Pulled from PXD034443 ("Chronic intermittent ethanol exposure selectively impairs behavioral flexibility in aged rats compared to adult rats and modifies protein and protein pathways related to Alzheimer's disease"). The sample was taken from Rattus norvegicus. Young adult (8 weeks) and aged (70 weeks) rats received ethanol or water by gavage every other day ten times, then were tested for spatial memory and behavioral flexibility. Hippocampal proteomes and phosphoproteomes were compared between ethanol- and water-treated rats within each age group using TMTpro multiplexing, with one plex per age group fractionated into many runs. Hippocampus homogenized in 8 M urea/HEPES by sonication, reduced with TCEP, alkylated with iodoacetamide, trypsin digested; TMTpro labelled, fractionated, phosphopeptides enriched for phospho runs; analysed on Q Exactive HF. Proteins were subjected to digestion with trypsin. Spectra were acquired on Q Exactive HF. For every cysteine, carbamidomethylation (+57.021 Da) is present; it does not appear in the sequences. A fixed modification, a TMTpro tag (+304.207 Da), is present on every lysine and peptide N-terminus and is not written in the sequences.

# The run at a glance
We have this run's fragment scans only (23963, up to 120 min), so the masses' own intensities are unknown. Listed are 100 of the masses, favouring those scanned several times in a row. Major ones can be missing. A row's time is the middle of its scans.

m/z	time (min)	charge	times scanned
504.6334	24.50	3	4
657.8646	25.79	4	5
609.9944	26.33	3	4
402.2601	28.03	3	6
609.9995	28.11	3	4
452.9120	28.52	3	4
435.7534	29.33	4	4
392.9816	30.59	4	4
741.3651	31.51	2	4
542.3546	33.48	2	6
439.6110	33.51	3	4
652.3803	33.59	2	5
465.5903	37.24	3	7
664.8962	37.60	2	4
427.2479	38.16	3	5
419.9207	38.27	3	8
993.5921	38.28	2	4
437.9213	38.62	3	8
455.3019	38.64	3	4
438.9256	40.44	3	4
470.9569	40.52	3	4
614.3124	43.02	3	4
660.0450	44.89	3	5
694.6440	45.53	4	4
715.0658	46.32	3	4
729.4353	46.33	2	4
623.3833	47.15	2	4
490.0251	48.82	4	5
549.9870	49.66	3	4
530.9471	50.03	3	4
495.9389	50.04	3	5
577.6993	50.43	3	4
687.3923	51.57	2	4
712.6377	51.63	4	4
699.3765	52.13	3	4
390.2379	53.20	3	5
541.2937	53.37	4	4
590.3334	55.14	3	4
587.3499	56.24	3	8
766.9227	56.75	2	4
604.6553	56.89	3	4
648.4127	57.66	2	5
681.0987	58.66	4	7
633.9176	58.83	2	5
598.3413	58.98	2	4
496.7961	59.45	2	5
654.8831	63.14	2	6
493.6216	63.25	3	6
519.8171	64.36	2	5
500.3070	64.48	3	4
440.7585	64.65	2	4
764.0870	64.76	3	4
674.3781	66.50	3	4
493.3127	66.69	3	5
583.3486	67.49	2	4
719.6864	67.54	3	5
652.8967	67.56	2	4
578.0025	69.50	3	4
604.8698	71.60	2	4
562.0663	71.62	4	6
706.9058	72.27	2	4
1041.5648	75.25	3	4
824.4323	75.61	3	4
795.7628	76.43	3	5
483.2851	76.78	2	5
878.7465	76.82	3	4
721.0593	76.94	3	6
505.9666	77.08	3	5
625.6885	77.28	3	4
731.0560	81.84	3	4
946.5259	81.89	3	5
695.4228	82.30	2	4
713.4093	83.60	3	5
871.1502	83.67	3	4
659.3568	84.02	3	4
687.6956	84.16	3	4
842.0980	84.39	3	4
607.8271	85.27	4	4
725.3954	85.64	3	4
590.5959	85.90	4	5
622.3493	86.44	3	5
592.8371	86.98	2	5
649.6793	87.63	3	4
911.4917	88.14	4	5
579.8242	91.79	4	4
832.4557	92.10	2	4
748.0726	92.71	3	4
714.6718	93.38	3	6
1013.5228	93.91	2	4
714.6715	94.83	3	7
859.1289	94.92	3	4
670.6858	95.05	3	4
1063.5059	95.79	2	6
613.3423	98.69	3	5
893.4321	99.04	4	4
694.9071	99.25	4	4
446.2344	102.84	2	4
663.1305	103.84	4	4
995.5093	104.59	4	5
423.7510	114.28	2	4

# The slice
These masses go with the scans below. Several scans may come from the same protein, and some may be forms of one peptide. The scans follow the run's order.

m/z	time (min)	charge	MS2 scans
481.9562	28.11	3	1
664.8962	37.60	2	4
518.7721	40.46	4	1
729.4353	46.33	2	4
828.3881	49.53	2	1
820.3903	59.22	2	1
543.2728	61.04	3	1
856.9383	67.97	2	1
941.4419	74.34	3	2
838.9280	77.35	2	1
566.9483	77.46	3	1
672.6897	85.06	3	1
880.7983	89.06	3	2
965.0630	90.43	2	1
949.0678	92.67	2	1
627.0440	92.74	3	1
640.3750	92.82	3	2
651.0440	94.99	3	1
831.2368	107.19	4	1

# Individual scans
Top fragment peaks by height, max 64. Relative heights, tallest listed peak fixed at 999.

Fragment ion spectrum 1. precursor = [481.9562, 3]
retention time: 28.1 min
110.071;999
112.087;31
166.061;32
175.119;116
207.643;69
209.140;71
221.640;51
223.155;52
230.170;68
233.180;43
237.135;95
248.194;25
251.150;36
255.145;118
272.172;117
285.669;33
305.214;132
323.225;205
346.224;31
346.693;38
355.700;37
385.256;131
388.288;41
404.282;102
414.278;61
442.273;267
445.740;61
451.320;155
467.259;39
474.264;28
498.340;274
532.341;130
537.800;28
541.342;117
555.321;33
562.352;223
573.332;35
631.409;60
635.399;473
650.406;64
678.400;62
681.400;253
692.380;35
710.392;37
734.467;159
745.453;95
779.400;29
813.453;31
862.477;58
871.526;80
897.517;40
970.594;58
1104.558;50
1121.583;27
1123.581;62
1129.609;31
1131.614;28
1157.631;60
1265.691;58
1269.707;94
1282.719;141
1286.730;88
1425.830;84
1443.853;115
Suggested sequence: VQVNHE[Dehydrated]K
ID confidence: 90%
Ions assigned:
m/z 110.071: H immonium
m/z 681.400: y3-H2O
m/z 562.352: y2
m/z 451.320: y1
m/z 305.214: whole tag
m/z 532.341: b2
m/z 1443.853: prec
m/z 404.282: b1
m/z 745.453: b4
m/z 631.409: b3
m/z 813.453: y4

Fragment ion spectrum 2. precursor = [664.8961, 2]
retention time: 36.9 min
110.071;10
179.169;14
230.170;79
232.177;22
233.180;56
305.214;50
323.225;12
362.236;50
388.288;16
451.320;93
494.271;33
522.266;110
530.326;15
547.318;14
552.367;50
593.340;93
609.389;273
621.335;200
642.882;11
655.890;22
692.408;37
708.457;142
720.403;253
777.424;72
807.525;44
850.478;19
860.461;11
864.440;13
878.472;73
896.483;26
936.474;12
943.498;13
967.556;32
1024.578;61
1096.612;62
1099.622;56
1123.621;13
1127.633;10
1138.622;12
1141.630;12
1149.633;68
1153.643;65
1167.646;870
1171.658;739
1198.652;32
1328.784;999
Suggested sequence: GCVVGTK
ID confidence: 99%
Ions assigned:
m/z 1328.784: prec
m/z 609.389: y3
m/z 720.403: b4
m/z 621.335: b3
m/z 708.457: y4
m/z 522.266: b2
m/z 451.320: y1
m/z 593.340: a3
m/z 878.472: b6
m/z 777.424: b5
m/z 552.367: y2
m/z 305.214: whole tag
m/z 362.236: b1
m/z 807.525: y5
m/z 692.408: a4
m/z 494.271: a2
m/z 967.556: y6
m/z 655.890: prec-H2O++
m/z 850.478: a6
m/z 860.461: b6-H2O

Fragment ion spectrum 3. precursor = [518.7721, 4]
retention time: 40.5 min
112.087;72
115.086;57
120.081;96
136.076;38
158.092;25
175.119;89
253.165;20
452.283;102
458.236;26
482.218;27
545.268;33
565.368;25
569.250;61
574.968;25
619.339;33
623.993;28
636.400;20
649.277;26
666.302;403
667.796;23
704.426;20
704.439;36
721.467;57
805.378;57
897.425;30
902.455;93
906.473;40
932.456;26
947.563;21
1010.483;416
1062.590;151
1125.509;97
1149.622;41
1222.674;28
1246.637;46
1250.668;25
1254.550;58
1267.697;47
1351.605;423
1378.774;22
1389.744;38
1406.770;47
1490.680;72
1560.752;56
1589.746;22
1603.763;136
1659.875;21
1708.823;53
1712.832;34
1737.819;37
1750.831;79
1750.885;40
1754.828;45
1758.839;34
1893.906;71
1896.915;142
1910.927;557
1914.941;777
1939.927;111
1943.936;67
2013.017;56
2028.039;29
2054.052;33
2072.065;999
Suggested sequence: FLRPEDSTRPSCFR
ID confidence: 99%
Ions assigned:
m/z 2072.065: prec
m/z 1351.605: y11
m/z 1010.483: y8
m/z 666.302: y5
m/z 1062.590: b6
m/z 1603.763: y13-NH3
m/z 452.283: b1
m/z 1125.509: y9
m/z 120.081: F immonium
m/z 175.119: y1
m/z 1490.680: y12-NH3
m/z 112.087: R-NH3 immonium
m/z 569.250: y4
m/z 1254.550: y10
m/z 721.467: b3
m/z 805.378: y6-NH3
m/z 1406.770: b9
m/z 1149.622: b7
m/z 1750.885: b12
m/z 1389.744: b9-NH3
m/z 704.439: b3-NH3
m/z 1222.674: a8
m/z 482.218: y3
m/z 649.277: y5-NH3
m/z 565.368: b2
m/z 1250.668: b8
m/z 158.092: y1-NH3
m/z 667.796: y11-NH3++
m/z 1378.774: a9
m/z 947.563: b5

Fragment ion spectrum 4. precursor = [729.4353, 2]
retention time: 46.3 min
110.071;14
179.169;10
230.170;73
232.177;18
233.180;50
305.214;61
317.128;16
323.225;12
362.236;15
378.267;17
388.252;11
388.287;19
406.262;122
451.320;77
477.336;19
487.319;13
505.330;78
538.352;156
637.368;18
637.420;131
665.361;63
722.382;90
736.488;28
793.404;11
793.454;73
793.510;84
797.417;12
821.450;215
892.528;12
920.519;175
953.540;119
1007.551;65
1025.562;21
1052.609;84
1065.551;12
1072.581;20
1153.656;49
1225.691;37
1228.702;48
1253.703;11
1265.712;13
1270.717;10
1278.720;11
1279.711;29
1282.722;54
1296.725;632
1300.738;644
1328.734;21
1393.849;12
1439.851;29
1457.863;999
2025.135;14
Suggested sequence: TVCGVVSK
ID confidence: 99%
Ions assigned:
m/z 1457.863: prec
m/z 821.450: b5
m/z 920.519: b6
m/z 538.352: y2
m/z 637.420: y3
m/z 406.262: b1
m/z 953.540: y6
m/z 722.382: b4
m/z 1052.609: y7
m/z 793.510: y5
m/z 505.330: b2
m/z 451.320: y1
m/z 793.454: a5
m/z 1007.551: b7
m/z 665.361: b3
m/z 305.214: whole tag
m/z 736.488: y4
m/z 477.336: a2
m/z 637.368: a3
m/z 378.267: a1
m/z 317.128: VCG internal
m/z 487.319: b2-H2O
m/z 892.528: a6
m/z 388.252: y5-H2O++

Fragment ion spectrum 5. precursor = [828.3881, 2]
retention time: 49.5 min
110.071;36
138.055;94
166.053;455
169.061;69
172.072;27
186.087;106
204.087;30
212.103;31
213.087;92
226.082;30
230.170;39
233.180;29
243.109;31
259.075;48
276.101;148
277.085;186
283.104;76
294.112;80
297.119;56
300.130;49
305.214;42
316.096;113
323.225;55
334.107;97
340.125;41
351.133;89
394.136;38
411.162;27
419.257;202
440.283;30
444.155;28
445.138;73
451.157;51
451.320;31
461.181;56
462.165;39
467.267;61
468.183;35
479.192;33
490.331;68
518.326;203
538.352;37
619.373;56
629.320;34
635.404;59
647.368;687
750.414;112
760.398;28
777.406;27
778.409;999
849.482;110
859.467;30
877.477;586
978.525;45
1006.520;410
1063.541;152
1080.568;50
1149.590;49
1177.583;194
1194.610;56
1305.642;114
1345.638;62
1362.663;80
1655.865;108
Suggested sequence: NVEMVEGNQGQM[Oxidation]
ID confidence: 99%
Ions assigned:
m/z 778.409: b4
m/z 647.368: b3
m/z 877.477: b5
m/z 166.053: y1
m/z 1006.520: b6
m/z 518.326: b2
m/z 419.257: b1
m/z 1177.583: b8
m/z 277.085: y2-NH3
m/z 1063.541: b7
m/z 276.101: y2-H2O
m/z 1305.642: b9
m/z 750.414: a4
m/z 849.482: a5
m/z 186.087: QG internal
m/z 334.107: y3-NH3
m/z 351.133: y3
m/z 294.112: y2
m/z 1362.663: b10
m/z 490.331: a2
m/z 1345.638: b10-NH3
m/z 461.181: y4-H2O
m/z 619.373: a3
m/z 1149.590: a8
m/z 300.130: GNQ internal
m/z 978.525: a6
m/z 305.214: whole tag
m/z 462.165: y4-NH3
m/z 479.192: y4
m/z 243.109: NQ internal
m/z 859.467: b5-H2O
m/z 760.398: b4-H2O
m/z 172.072: GN internal

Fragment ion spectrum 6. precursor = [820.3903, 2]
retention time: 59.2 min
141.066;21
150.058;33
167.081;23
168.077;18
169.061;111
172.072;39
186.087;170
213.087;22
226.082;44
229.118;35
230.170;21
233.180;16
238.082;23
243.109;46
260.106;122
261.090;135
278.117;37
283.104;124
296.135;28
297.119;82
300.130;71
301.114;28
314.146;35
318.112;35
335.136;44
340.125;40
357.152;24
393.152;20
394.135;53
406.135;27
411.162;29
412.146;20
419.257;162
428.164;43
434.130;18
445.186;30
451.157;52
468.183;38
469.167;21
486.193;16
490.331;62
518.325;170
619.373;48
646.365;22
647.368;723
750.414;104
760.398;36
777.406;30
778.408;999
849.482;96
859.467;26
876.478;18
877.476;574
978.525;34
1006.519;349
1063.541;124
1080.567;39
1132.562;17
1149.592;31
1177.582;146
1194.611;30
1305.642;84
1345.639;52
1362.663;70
Compared with scan 5, this peptide measures about 16.00 Da lighter. The peaks in common include scan 5's b3, b4, b5, b6, b7, b8, b9 and b10. Moved by the same mass: that scan's y1 to 150.058, y2 to 278.117, y3 to 335.136.
Suggested sequence: NVEMVEGNQGQM
ID confidence: 99%
Ions assigned:
m/z 778.408: b4
m/z 647.368: b3
m/z 877.476: b5
m/z 1006.519: b6
m/z 518.325: b2
m/z 186.087: QG internal
m/z 419.257: b1
m/z 1177.582: b8
m/z 261.090: y2-NH3
m/z 283.104: EGN-H2O internal
m/z 1063.541: b7
m/z 260.106: y2-H2O
m/z 750.414: a4
m/z 849.482: a5
m/z 1305.642: b9
m/z 300.130: GNQ internal
m/z 1362.663: b10
m/z 490.331: a2
m/z 1345.639: b10-NH3
m/z 619.373: a3
m/z 243.109: NQ internal
m/z 335.136: y3
m/z 172.072: GN internal
m/z 278.117: y2
m/z 760.398: b4-H2O
m/z 314.146: QGQ internal
m/z 318.112: y3-NH3
m/z 229.118: VE internal
m/z 978.525: a6
m/z 150.058: y1
m/z 1149.592: a8
m/z 445.186: y4-H2O
m/z 301.114: EGN internal
m/z 859.467: b5-H2O
m/z 357.152: GNQG internal

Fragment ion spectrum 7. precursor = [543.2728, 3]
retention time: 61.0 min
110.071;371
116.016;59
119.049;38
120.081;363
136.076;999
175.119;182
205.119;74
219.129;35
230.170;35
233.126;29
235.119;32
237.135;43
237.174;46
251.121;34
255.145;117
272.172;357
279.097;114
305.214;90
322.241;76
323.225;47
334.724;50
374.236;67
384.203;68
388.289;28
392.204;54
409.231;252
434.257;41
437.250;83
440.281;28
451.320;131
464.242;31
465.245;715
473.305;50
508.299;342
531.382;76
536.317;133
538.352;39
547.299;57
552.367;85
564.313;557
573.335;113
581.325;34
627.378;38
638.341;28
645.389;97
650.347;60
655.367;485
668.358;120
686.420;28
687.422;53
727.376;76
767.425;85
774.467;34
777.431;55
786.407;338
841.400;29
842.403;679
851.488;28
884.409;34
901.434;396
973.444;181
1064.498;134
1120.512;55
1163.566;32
Suggested sequence: CVYDMFVHPR
ID confidence: 99%
Ions assigned:
m/z 136.076: Y immonium
m/z 465.245: b1
m/z 842.403: b4
m/z 564.313: b2
m/z 655.367: y5
m/z 901.434: y7
m/z 110.071: H immonium
m/z 120.081: F immonium
m/z 272.172: y2
m/z 508.299: y4
m/z 786.407: y6
m/z 409.231: y3
m/z 175.119: y1
m/z 973.444: b5
m/z 1064.498: y8
m/z 536.317: a2
m/z 255.145: y2-NH3
m/z 279.097: YD internal
m/z 305.214: whole tag
m/z 437.250: a1
m/z 727.376: b3
m/z 205.119: y3++
m/z 384.203: FVH internal
m/z 1120.512: b6
m/z 392.204: y3-NH3
m/z 237.135: VH internal
m/z 884.409: y7-NH3
m/z 1163.566: y9
m/z 235.119: HP internal
m/z 638.341: y5-NH3

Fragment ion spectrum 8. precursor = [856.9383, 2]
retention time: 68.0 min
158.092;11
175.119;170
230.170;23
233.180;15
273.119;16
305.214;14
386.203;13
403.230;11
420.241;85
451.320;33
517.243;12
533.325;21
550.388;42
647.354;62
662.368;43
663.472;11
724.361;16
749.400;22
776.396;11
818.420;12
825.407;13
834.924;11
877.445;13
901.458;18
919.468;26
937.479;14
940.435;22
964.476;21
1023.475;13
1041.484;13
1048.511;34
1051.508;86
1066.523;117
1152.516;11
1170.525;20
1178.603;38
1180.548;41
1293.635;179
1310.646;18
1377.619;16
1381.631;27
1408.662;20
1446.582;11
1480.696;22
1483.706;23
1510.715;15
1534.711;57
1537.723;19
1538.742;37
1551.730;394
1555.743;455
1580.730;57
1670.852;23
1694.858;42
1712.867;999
Suggested sequence: DIESSTEIMLDR
ID confidence: 99%
Ions assigned:
m/z 1712.867: prec
m/z 1293.635: y11
m/z 175.119: y1
m/z 1066.523: b7
m/z 1051.508: y9
m/z 420.241: b1
m/z 647.354: y5
m/z 662.368: b3
m/z 1180.548: y10
m/z 1048.511: b7-H2O
m/z 919.468: b6-H2O
m/z 749.400: b4
m/z 533.325: b2
m/z 964.476: y8
m/z 1310.646: b9
m/z 273.119: y2-NH3
m/z 937.479: b6
m/z 305.214: whole tag
m/z 877.445: y7
m/z 386.203: y3-NH3
m/z 517.243: y4-NH3
m/z 818.420: b5-H2O
m/z 158.092: y1-NH3
m/z 403.230: y3
m/z 776.396: y6

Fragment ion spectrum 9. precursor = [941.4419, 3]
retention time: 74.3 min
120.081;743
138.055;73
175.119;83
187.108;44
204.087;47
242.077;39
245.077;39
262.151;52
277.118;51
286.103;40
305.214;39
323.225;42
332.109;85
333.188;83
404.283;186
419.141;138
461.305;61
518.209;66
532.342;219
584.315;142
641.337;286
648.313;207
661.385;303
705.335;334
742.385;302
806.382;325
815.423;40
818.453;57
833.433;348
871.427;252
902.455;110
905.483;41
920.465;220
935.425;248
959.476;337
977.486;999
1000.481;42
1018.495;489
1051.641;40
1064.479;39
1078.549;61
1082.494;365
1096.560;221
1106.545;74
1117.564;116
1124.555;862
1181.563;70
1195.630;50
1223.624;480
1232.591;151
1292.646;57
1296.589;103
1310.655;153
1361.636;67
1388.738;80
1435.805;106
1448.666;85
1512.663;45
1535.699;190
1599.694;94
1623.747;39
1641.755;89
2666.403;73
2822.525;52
Suggested sequence: VGAEGDSGFVSSEDVFETGPAM[Oxidation]ASR
ID confidence: 99%
Ions assigned:
m/z 977.486: b8
m/z 1124.555: b9
m/z 120.081: F immonium
m/z 1018.495: y10-CH4SO
m/z 1223.624: b10
m/z 1082.494: y10
m/z 833.433: b6
m/z 959.476: b8-H2O
m/z 705.335: y7
m/z 806.382: y8
m/z 661.385: b4
m/z 742.385: y8-CH4SO
m/z 641.337: y7-CH4SO
m/z 871.427: y9-CH4SO
m/z 935.425: y9
m/z 1096.560: a9
m/z 920.465: b7
m/z 532.342: b3
m/z 648.313: y6
m/z 1535.699: y15-CH4SO
m/z 404.283: b1
m/z 1310.655: b11
m/z 1232.591: y12-CH4SO
m/z 584.315: y6-CH4SO
m/z 419.141: SSED internal
m/z 1117.564: y11-CH4SO
m/z 902.455: b7-H2O
m/z 1296.589: y12
m/z 1599.694: y15
m/z 1641.755: b14
m/z 332.109: SED internal
m/z 1448.666: y14-CH4SO
m/z 175.119: y1
m/z 333.188: y3
m/z 1106.545: b9-H2O
m/z 1181.563: y11
m/z 1361.636: y13-CH4SO
m/z 461.305: b2
m/z 1292.646: b11-H2O
m/z 262.151: y2
m/z 277.118: FE internal
m/z 1195.630: a10
m/z 1512.663: y14
m/z 187.108: VS internal
m/z 815.423: b6-H2O
m/z 245.077: ED internal
m/z 1064.479: y10-H2O
m/z 305.214: whole tag
m/z 1623.747: b14-H2O

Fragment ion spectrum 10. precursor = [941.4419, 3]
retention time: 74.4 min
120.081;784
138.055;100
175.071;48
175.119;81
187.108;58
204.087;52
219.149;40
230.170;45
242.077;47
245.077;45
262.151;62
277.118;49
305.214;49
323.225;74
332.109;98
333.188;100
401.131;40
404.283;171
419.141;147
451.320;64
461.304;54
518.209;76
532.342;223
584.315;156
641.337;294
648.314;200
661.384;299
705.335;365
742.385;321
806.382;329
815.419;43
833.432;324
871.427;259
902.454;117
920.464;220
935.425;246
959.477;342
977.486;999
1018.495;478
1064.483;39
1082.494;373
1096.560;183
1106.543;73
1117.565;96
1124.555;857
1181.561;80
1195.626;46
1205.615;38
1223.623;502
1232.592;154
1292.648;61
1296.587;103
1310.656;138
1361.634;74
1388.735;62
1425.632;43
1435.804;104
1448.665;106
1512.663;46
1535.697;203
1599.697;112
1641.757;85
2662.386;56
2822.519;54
The same precursor as scan 9 and at about the same time. Recurring here: scan 9's y7, y8, y9, y10, y11, y12, y14 and y15.
Suggested sequence: VGAEGDSGFVSSEDVFETGPAM[Oxidation]ASR
ID confidence: 99%
Ions assigned:
m/z 977.486: b8
m/z 1124.555: b9
m/z 120.081: F immonium
m/z 1223.623: b10
m/z 1018.495: y10-CH4SO
m/z 1082.494: y10
m/z 705.335: y7
m/z 959.477: b8-H2O
m/z 806.382: y8
m/z 833.432: b6
m/z 742.385: y8-CH4SO
m/z 661.384: b4
m/z 641.337: y7-CH4SO
m/z 871.427: y9-CH4SO
m/z 935.425: y9
m/z 532.342: b3
m/z 920.464: b7
m/z 1535.697: y15-CH4SO
m/z 648.314: y6
m/z 1096.560: a9
m/z 404.283: b1
m/z 584.315: y6-CH4SO
m/z 1232.592: y12-CH4SO
m/z 419.141: SSED internal
m/z 1310.656: b11
m/z 902.454: b7-H2O
m/z 1599.697: y15
m/z 1448.665: y14-CH4SO
m/z 1296.587: y12
m/z 333.188: y3
m/z 332.109: SED internal
m/z 1117.565: y11-CH4SO
m/z 1641.757: b14
m/z 175.119: y1
m/z 1181.561: y11
m/z 1361.634: y13-CH4SO
m/z 1106.543: b9-H2O
m/z 262.151: y2
m/z 1292.648: b11-H2O
m/z 187.108: VS internal
m/z 461.304: b2
m/z 305.214: whole tag
m/z 277.118: FE internal
m/z 175.071: SS internal
m/z 1512.663: y14
m/z 1195.626: a10
m/z 245.077: ED internal
m/z 1425.632: y13
m/z 815.419: b6-H2O
m/z 1064.483: y10-H2O
m/z 1205.615: b10-H2O

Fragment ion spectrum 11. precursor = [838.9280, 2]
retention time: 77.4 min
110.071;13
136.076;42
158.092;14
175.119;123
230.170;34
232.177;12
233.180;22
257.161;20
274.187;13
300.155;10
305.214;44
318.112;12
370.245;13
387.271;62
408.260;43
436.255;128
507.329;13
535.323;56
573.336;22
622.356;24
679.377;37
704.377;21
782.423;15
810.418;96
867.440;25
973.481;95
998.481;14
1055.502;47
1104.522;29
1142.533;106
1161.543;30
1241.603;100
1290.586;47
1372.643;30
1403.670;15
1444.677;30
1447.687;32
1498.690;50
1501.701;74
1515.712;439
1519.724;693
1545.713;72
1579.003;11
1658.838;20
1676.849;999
Suggested sequence: MVSGMYMGELVR
ID confidence: 99%
Ions assigned:
m/z 1676.849: prec
m/z 436.255: b1
m/z 175.119: y1
m/z 1142.533: y10
m/z 1241.603: y11
m/z 810.418: b5
m/z 973.481: b6
m/z 387.271: y3
m/z 535.323: b2
m/z 1055.502: y9
m/z 1290.586: b9
m/z 305.214: whole tag
m/z 408.260: a1
m/z 136.076: Y immonium
m/z 679.377: b4
m/z 1161.543: b8
m/z 1104.522: b7
m/z 867.440: y7
m/z 622.356: b3
m/z 573.336: y5
m/z 704.377: y6
m/z 257.161: y2-NH3
m/z 782.423: a5
m/z 1403.670: b10
m/z 158.092: y1-NH3
m/z 998.481: y8
m/z 507.329: a2
m/z 274.187: y2
m/z 370.245: y3-NH3
m/z 318.112: MGE internal
m/z 300.155: GEL internal

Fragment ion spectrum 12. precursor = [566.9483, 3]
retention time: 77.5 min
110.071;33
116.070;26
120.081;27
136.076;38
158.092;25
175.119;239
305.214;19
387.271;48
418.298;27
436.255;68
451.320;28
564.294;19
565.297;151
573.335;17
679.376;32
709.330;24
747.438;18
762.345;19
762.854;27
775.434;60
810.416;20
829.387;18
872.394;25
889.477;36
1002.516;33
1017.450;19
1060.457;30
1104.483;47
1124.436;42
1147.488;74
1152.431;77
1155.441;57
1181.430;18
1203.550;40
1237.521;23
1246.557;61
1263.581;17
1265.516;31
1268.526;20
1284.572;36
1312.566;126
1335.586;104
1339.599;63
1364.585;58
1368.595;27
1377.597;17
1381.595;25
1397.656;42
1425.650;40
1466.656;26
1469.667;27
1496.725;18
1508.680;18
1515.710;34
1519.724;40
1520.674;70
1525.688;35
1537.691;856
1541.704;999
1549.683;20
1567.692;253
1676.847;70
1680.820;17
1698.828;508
Compared with scan 11, this peptide measures about 21.98 Da heavier. The peaks in common include that scan's b1, b4, b5, y1 and y3. Moved by the same mass: that scan's b9 to 1312.566, b10 to 1425.650, y11 to 1263.581.
Suggested sequence: MVSGMYMGELVR with a sodium ion in place of a proton (+21.982 Da) (unlocalised)
ID confidence: 90%
Ions assigned:
m/z 1698.828: prec
m/z 175.119: y1
m/z 1312.566: b9
m/z 1147.488: y10-NH3
m/z 436.255: b1
m/z 1246.557: y11-NH3
m/z 387.271: y3
m/z 1397.656: a10
m/z 1425.650: b10
m/z 136.076: Y immonium
m/z 1284.572: a9
m/z 679.376: b4
m/z 1060.457: y9-NH3
m/z 872.394: y7-NH3
m/z 158.092: y1-NH3
m/z 709.330: y6-NH3
m/z 810.416: b5
m/z 305.214: whole tag
m/z 1263.581: y11

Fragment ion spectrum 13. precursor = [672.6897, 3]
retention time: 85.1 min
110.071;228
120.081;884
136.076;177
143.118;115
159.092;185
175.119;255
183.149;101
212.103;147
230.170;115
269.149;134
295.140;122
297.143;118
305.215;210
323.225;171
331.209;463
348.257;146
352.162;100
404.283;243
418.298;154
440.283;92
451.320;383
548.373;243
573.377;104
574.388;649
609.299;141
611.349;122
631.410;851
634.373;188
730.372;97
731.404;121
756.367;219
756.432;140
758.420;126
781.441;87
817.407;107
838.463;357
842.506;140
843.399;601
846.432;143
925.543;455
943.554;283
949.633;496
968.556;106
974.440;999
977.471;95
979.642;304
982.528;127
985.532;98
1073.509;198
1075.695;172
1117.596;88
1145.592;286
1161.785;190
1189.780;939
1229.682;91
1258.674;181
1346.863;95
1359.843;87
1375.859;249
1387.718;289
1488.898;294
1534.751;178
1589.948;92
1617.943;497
Suggested sequence: VAVGPNTVMSFYN[Deamidated]GVR
ID confidence: 98%
Ions assigned:
m/z 974.440: y8
m/z 120.081: F immonium
m/z 631.410: b4
m/z 574.388: b3
m/z 843.399: y7
m/z 331.209: y3
m/z 925.543: b7-H2O
m/z 943.554: b7
m/z 175.119: y1
m/z 404.283: b1
m/z 756.367: y6
m/z 305.215: whole tag
m/z 1073.509: y9
m/z 136.076: Y immonium
m/z 212.103: PN internal
m/z 609.299: y5
m/z 842.506: b6

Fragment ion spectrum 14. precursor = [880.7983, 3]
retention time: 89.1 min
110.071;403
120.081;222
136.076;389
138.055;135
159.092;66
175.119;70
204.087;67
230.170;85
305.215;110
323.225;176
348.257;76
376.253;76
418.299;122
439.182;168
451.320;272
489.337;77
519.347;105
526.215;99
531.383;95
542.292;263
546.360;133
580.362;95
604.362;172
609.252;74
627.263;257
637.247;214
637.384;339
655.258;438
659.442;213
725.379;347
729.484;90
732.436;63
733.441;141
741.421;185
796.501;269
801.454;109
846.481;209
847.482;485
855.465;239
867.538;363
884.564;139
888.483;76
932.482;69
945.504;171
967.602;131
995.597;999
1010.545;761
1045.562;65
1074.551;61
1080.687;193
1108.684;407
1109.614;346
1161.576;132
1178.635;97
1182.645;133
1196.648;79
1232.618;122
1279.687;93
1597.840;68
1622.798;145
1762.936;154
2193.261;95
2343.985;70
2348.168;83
Suggested sequence: ALGWNYVSTLASEGSYGEK
ID confidence: 90%
Ions assigned:
m/z 136.076: Y immonium
m/z 637.384: y3
m/z 451.320: y1
m/z 846.481: b5
m/z 546.360: b3
m/z 305.215: whole tag
m/z 580.362: y2
m/z 489.337: b2
m/z 348.257: a1
m/z 376.253: b1
m/z 159.092: W immonium
m/z 732.436: b4

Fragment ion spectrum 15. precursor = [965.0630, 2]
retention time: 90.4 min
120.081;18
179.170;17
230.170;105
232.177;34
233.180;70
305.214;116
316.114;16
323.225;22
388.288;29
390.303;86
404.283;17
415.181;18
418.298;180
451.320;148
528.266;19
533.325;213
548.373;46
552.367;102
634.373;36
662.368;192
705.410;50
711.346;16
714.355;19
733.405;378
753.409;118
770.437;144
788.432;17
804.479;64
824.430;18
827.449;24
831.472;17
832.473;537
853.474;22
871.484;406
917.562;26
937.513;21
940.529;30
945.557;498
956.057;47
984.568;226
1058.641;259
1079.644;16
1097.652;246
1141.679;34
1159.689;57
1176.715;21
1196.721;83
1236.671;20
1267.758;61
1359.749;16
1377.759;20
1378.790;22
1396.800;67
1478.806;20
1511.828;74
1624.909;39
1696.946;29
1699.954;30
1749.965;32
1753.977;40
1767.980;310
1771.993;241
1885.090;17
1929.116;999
Suggested sequence: IDEAVLITW[Dioxidation]TK
ID confidence: 90%
Ions assigned:
m/z 1929.116: prec
m/z 832.473: b5
m/z 945.557: b6
m/z 871.484: y4
m/z 733.405: b4
m/z 1058.641: b7
m/z 1097.652: y6
m/z 984.568: y5
m/z 533.325: b2
m/z 662.368: b3
m/z 418.298: b1
m/z 451.320: y1
m/z 770.437: y3
m/z 753.409: y3-NH3
m/z 305.214: whole tag
m/z 552.367: y2
m/z 390.303: a1
m/z 1196.721: y7
m/z 1511.828: y10
m/z 1396.800: y9
m/z 804.479: a5
m/z 1267.758: y8
m/z 1159.689: b8
m/z 705.410: a4
m/z 956.057: prec-H2O++
m/z 1141.679: b8-H2O
m/z 917.562: a6
m/z 853.474: y4-H2O
m/z 1378.790: y9-H2O
m/z 1478.806: b10
m/z 1377.759: b9
m/z 415.181: DEAV internal
m/z 1079.644: y6-H2O
m/z 316.114: DEA internal
m/z 1359.749: b9-H2O

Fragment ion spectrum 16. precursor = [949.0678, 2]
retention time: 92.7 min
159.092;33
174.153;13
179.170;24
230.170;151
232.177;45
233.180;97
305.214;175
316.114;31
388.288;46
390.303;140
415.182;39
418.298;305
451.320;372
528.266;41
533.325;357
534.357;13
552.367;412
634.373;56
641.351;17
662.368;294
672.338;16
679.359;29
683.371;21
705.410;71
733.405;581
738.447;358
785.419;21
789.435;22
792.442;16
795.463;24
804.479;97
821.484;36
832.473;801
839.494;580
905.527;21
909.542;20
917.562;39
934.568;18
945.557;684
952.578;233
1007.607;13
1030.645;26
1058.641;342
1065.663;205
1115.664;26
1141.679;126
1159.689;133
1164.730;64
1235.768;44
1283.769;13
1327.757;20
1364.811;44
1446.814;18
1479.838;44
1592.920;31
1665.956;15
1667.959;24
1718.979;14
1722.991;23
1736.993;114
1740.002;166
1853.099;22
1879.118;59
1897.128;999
Compared with scan 15, this peptide measures about 31.99 Da lighter. Shared peaks include scan 15's b3, b4, b5, b6, b7, b8, y1 and y2. Shifted by that mass: that scan's b10 to 1446.814, y3 to 738.447, y4 to 839.494, y5 to 952.578, y6 to 1065.663.
Suggested sequence: IDEAVLITWTK
ID confidence: 99%
Ions assigned:
m/z 1897.128: prec
m/z 832.473: b5
m/z 945.557: b6
m/z 733.405: b4
m/z 839.494: y4
m/z 552.367: y2
m/z 451.320: y1
m/z 738.447: y3
m/z 533.325: b2
m/z 1058.641: b7
m/z 418.298: b1
m/z 662.368: b3
m/z 952.578: y5
m/z 1065.663: y6
m/z 305.214: whole tag
m/z 390.303: a1
m/z 1159.689: b8
m/z 1141.679: b8-H2O
m/z 804.479: a5
m/z 705.410: a4
m/z 1164.730: y7
m/z 634.373: a3
m/z 1479.838: y10
m/z 1364.811: y9
m/z 1235.768: y8
m/z 917.562: a6
m/z 415.182: DEAV internal
m/z 821.484: y4-H2O
m/z 159.092: W immonium
m/z 316.114: DEA internal
m/z 1030.645: a7
m/z 1327.757: b9-H2O
m/z 1446.814: b10
m/z 934.568: y5-H2O
m/z 534.357: y2-H2O

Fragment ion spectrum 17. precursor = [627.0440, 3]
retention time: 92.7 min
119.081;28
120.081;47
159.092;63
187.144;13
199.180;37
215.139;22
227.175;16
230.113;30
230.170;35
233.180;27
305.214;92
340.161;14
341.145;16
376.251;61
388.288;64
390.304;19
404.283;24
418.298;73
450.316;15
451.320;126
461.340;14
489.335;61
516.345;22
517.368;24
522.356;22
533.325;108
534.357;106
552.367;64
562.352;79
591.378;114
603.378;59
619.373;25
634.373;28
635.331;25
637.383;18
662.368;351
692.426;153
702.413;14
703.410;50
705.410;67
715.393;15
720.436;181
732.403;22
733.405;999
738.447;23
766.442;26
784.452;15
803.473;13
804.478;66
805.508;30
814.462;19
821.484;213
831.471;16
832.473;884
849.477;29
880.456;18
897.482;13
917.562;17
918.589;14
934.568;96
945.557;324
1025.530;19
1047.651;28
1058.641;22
Suggested sequence: no confident match

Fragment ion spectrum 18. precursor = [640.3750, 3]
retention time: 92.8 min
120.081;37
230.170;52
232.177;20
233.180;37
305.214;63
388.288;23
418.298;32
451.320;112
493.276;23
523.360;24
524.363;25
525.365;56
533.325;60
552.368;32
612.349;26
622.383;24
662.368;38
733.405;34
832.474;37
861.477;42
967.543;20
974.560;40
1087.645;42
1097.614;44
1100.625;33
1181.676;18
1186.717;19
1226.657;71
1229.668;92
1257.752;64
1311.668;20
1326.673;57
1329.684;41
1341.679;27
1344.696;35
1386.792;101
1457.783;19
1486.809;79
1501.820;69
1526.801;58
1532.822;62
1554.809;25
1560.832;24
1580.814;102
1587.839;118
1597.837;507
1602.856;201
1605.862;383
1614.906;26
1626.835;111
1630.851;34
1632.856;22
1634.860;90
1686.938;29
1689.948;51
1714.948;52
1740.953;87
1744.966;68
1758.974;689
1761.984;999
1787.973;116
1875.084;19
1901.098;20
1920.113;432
Suggested sequence: no peptide assigned

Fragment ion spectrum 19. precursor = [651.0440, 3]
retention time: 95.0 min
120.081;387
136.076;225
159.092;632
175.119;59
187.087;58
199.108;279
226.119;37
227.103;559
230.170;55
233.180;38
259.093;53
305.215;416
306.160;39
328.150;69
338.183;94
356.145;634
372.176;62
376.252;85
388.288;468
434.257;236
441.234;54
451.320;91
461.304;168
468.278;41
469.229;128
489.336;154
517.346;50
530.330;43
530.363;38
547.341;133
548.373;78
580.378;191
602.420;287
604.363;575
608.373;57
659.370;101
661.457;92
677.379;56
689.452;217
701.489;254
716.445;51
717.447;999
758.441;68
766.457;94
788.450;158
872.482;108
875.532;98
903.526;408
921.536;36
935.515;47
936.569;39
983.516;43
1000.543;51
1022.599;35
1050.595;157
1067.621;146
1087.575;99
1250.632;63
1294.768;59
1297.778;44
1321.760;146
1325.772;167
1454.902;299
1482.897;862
Suggested sequence: AILVYSQNVEELLR
ID confidence: 99%
Ions assigned:
m/z 305.215: whole tag
m/z 602.420: b3
m/z 701.489: b4
m/z 136.076: Y immonium
m/z 489.336: b2
m/z 872.482: y7
m/z 659.370: y5
m/z 1087.575: y9
m/z 376.252: b1
m/z 758.441: y6
m/z 1250.632: y10
m/z 175.119: y1
m/z 1000.543: y8
m/z 983.516: y8-NH3
m/z 530.330: y4

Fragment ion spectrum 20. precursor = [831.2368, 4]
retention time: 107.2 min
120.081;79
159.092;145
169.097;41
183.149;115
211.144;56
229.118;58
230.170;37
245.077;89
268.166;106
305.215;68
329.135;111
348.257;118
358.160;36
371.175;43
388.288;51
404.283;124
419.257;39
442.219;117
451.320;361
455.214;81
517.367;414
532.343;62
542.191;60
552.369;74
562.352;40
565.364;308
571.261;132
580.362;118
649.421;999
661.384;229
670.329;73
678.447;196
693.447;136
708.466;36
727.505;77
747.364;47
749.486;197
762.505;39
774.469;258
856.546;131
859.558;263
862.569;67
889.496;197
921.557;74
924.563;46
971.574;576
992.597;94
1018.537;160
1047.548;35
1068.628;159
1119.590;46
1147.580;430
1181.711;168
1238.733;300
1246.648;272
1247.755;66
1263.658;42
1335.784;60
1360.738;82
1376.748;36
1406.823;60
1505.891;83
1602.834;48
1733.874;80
Suggested sequence: VIPLEDPLGPAVITLLLDECPLPTK
ID confidence: 99%
Ions assigned:
m/z 649.421: y3
m/z 971.574: b6
m/z 517.367: b2
m/z 451.320: y1
m/z 1238.733: b9
m/z 859.558: y5
m/z 1181.711: b8
m/z 1068.628: b7
m/z 856.546: b5
m/z 404.283: b1
m/z 183.149: IP-CO internal
m/z 268.166: PLG internal
m/z 245.077: ED internal
m/z 1505.891: b12
m/z 455.214: PLED internal
m/z 727.505: b4
m/z 552.369: y2
m/z 305.215: whole tag
m/z 1406.823: b11
m/z 1335.784: b10
m/z 229.118: LD internal
m/z 211.144: IP internal
m/z 371.175: CPL internal
m/z 1263.658: y8
m/z 169.097: PA internal
m/z 762.505: y4
m/z 358.160: LED internal
m/z 1376.748: y9

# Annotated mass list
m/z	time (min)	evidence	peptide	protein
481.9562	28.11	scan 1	VQVNHE[Dehydrated]K	Hk1
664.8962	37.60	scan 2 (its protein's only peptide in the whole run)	GCVVGTK	Rpl3 (rests on one peptide)
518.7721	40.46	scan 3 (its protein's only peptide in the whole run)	FLRPEDSTRPSCFR	Pfas (rests on one peptide)
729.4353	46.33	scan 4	TVCGVVSK	Hk1
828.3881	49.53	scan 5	NVEMVEGNQGQM[Oxidation]	Hk1
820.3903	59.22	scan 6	NVEMVEGNQGQM	Hk1
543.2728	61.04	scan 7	CVYDMFVHPR	Setd7
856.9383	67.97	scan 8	DIESSTEIMLDR	Dgkb
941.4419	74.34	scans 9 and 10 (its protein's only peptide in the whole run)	VGAEGDSGFVSSEDVFETGPAM[Oxidation]ASR	Nrcam (rests on one peptide)
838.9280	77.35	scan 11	MVSGMYMGELVR	Hk1
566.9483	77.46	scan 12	MVSGMYMGELVR + a sodium ion in place of a proton (+21.982 Da) (site open)	Hk1
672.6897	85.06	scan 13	VAVGPNTVMSFYN[Deamidated]GVR	Setd7
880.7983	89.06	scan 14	ALGWNYVSTLASEGSYGEK	Grm7
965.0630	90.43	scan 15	IDEAVLITW[Dioxidation]TK	Hk1
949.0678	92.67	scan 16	IDEAVLITWTK	Hk1
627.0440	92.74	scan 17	no label	-
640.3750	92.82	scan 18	no label	-
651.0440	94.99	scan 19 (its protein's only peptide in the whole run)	AILVYSQNVEELLR	Uncharacterized protein C3orf38 homolog (Q66H33) (rests on one peptide)
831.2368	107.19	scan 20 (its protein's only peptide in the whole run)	VIPLEDPLGPAVITLLLDECPLPTK	Rspry1 (rests on one peptide)

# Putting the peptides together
- Scans 1, 4, 5, 6, 11, 12, 15 and 16: 5 peptides of Hexokinase-1 (Hk1, P05708). These scans cover residues 95-101, 163-173, 296-307, 692-703 and 821-828 of its 918 residues.
- Scans 7 and 13: 2 peptides of Histone-lysine N-methyltransferase SETD7 (Setd7, A0A8I6A0F7). These scans cover residues 235-250 and 304-313 of its 367 residues.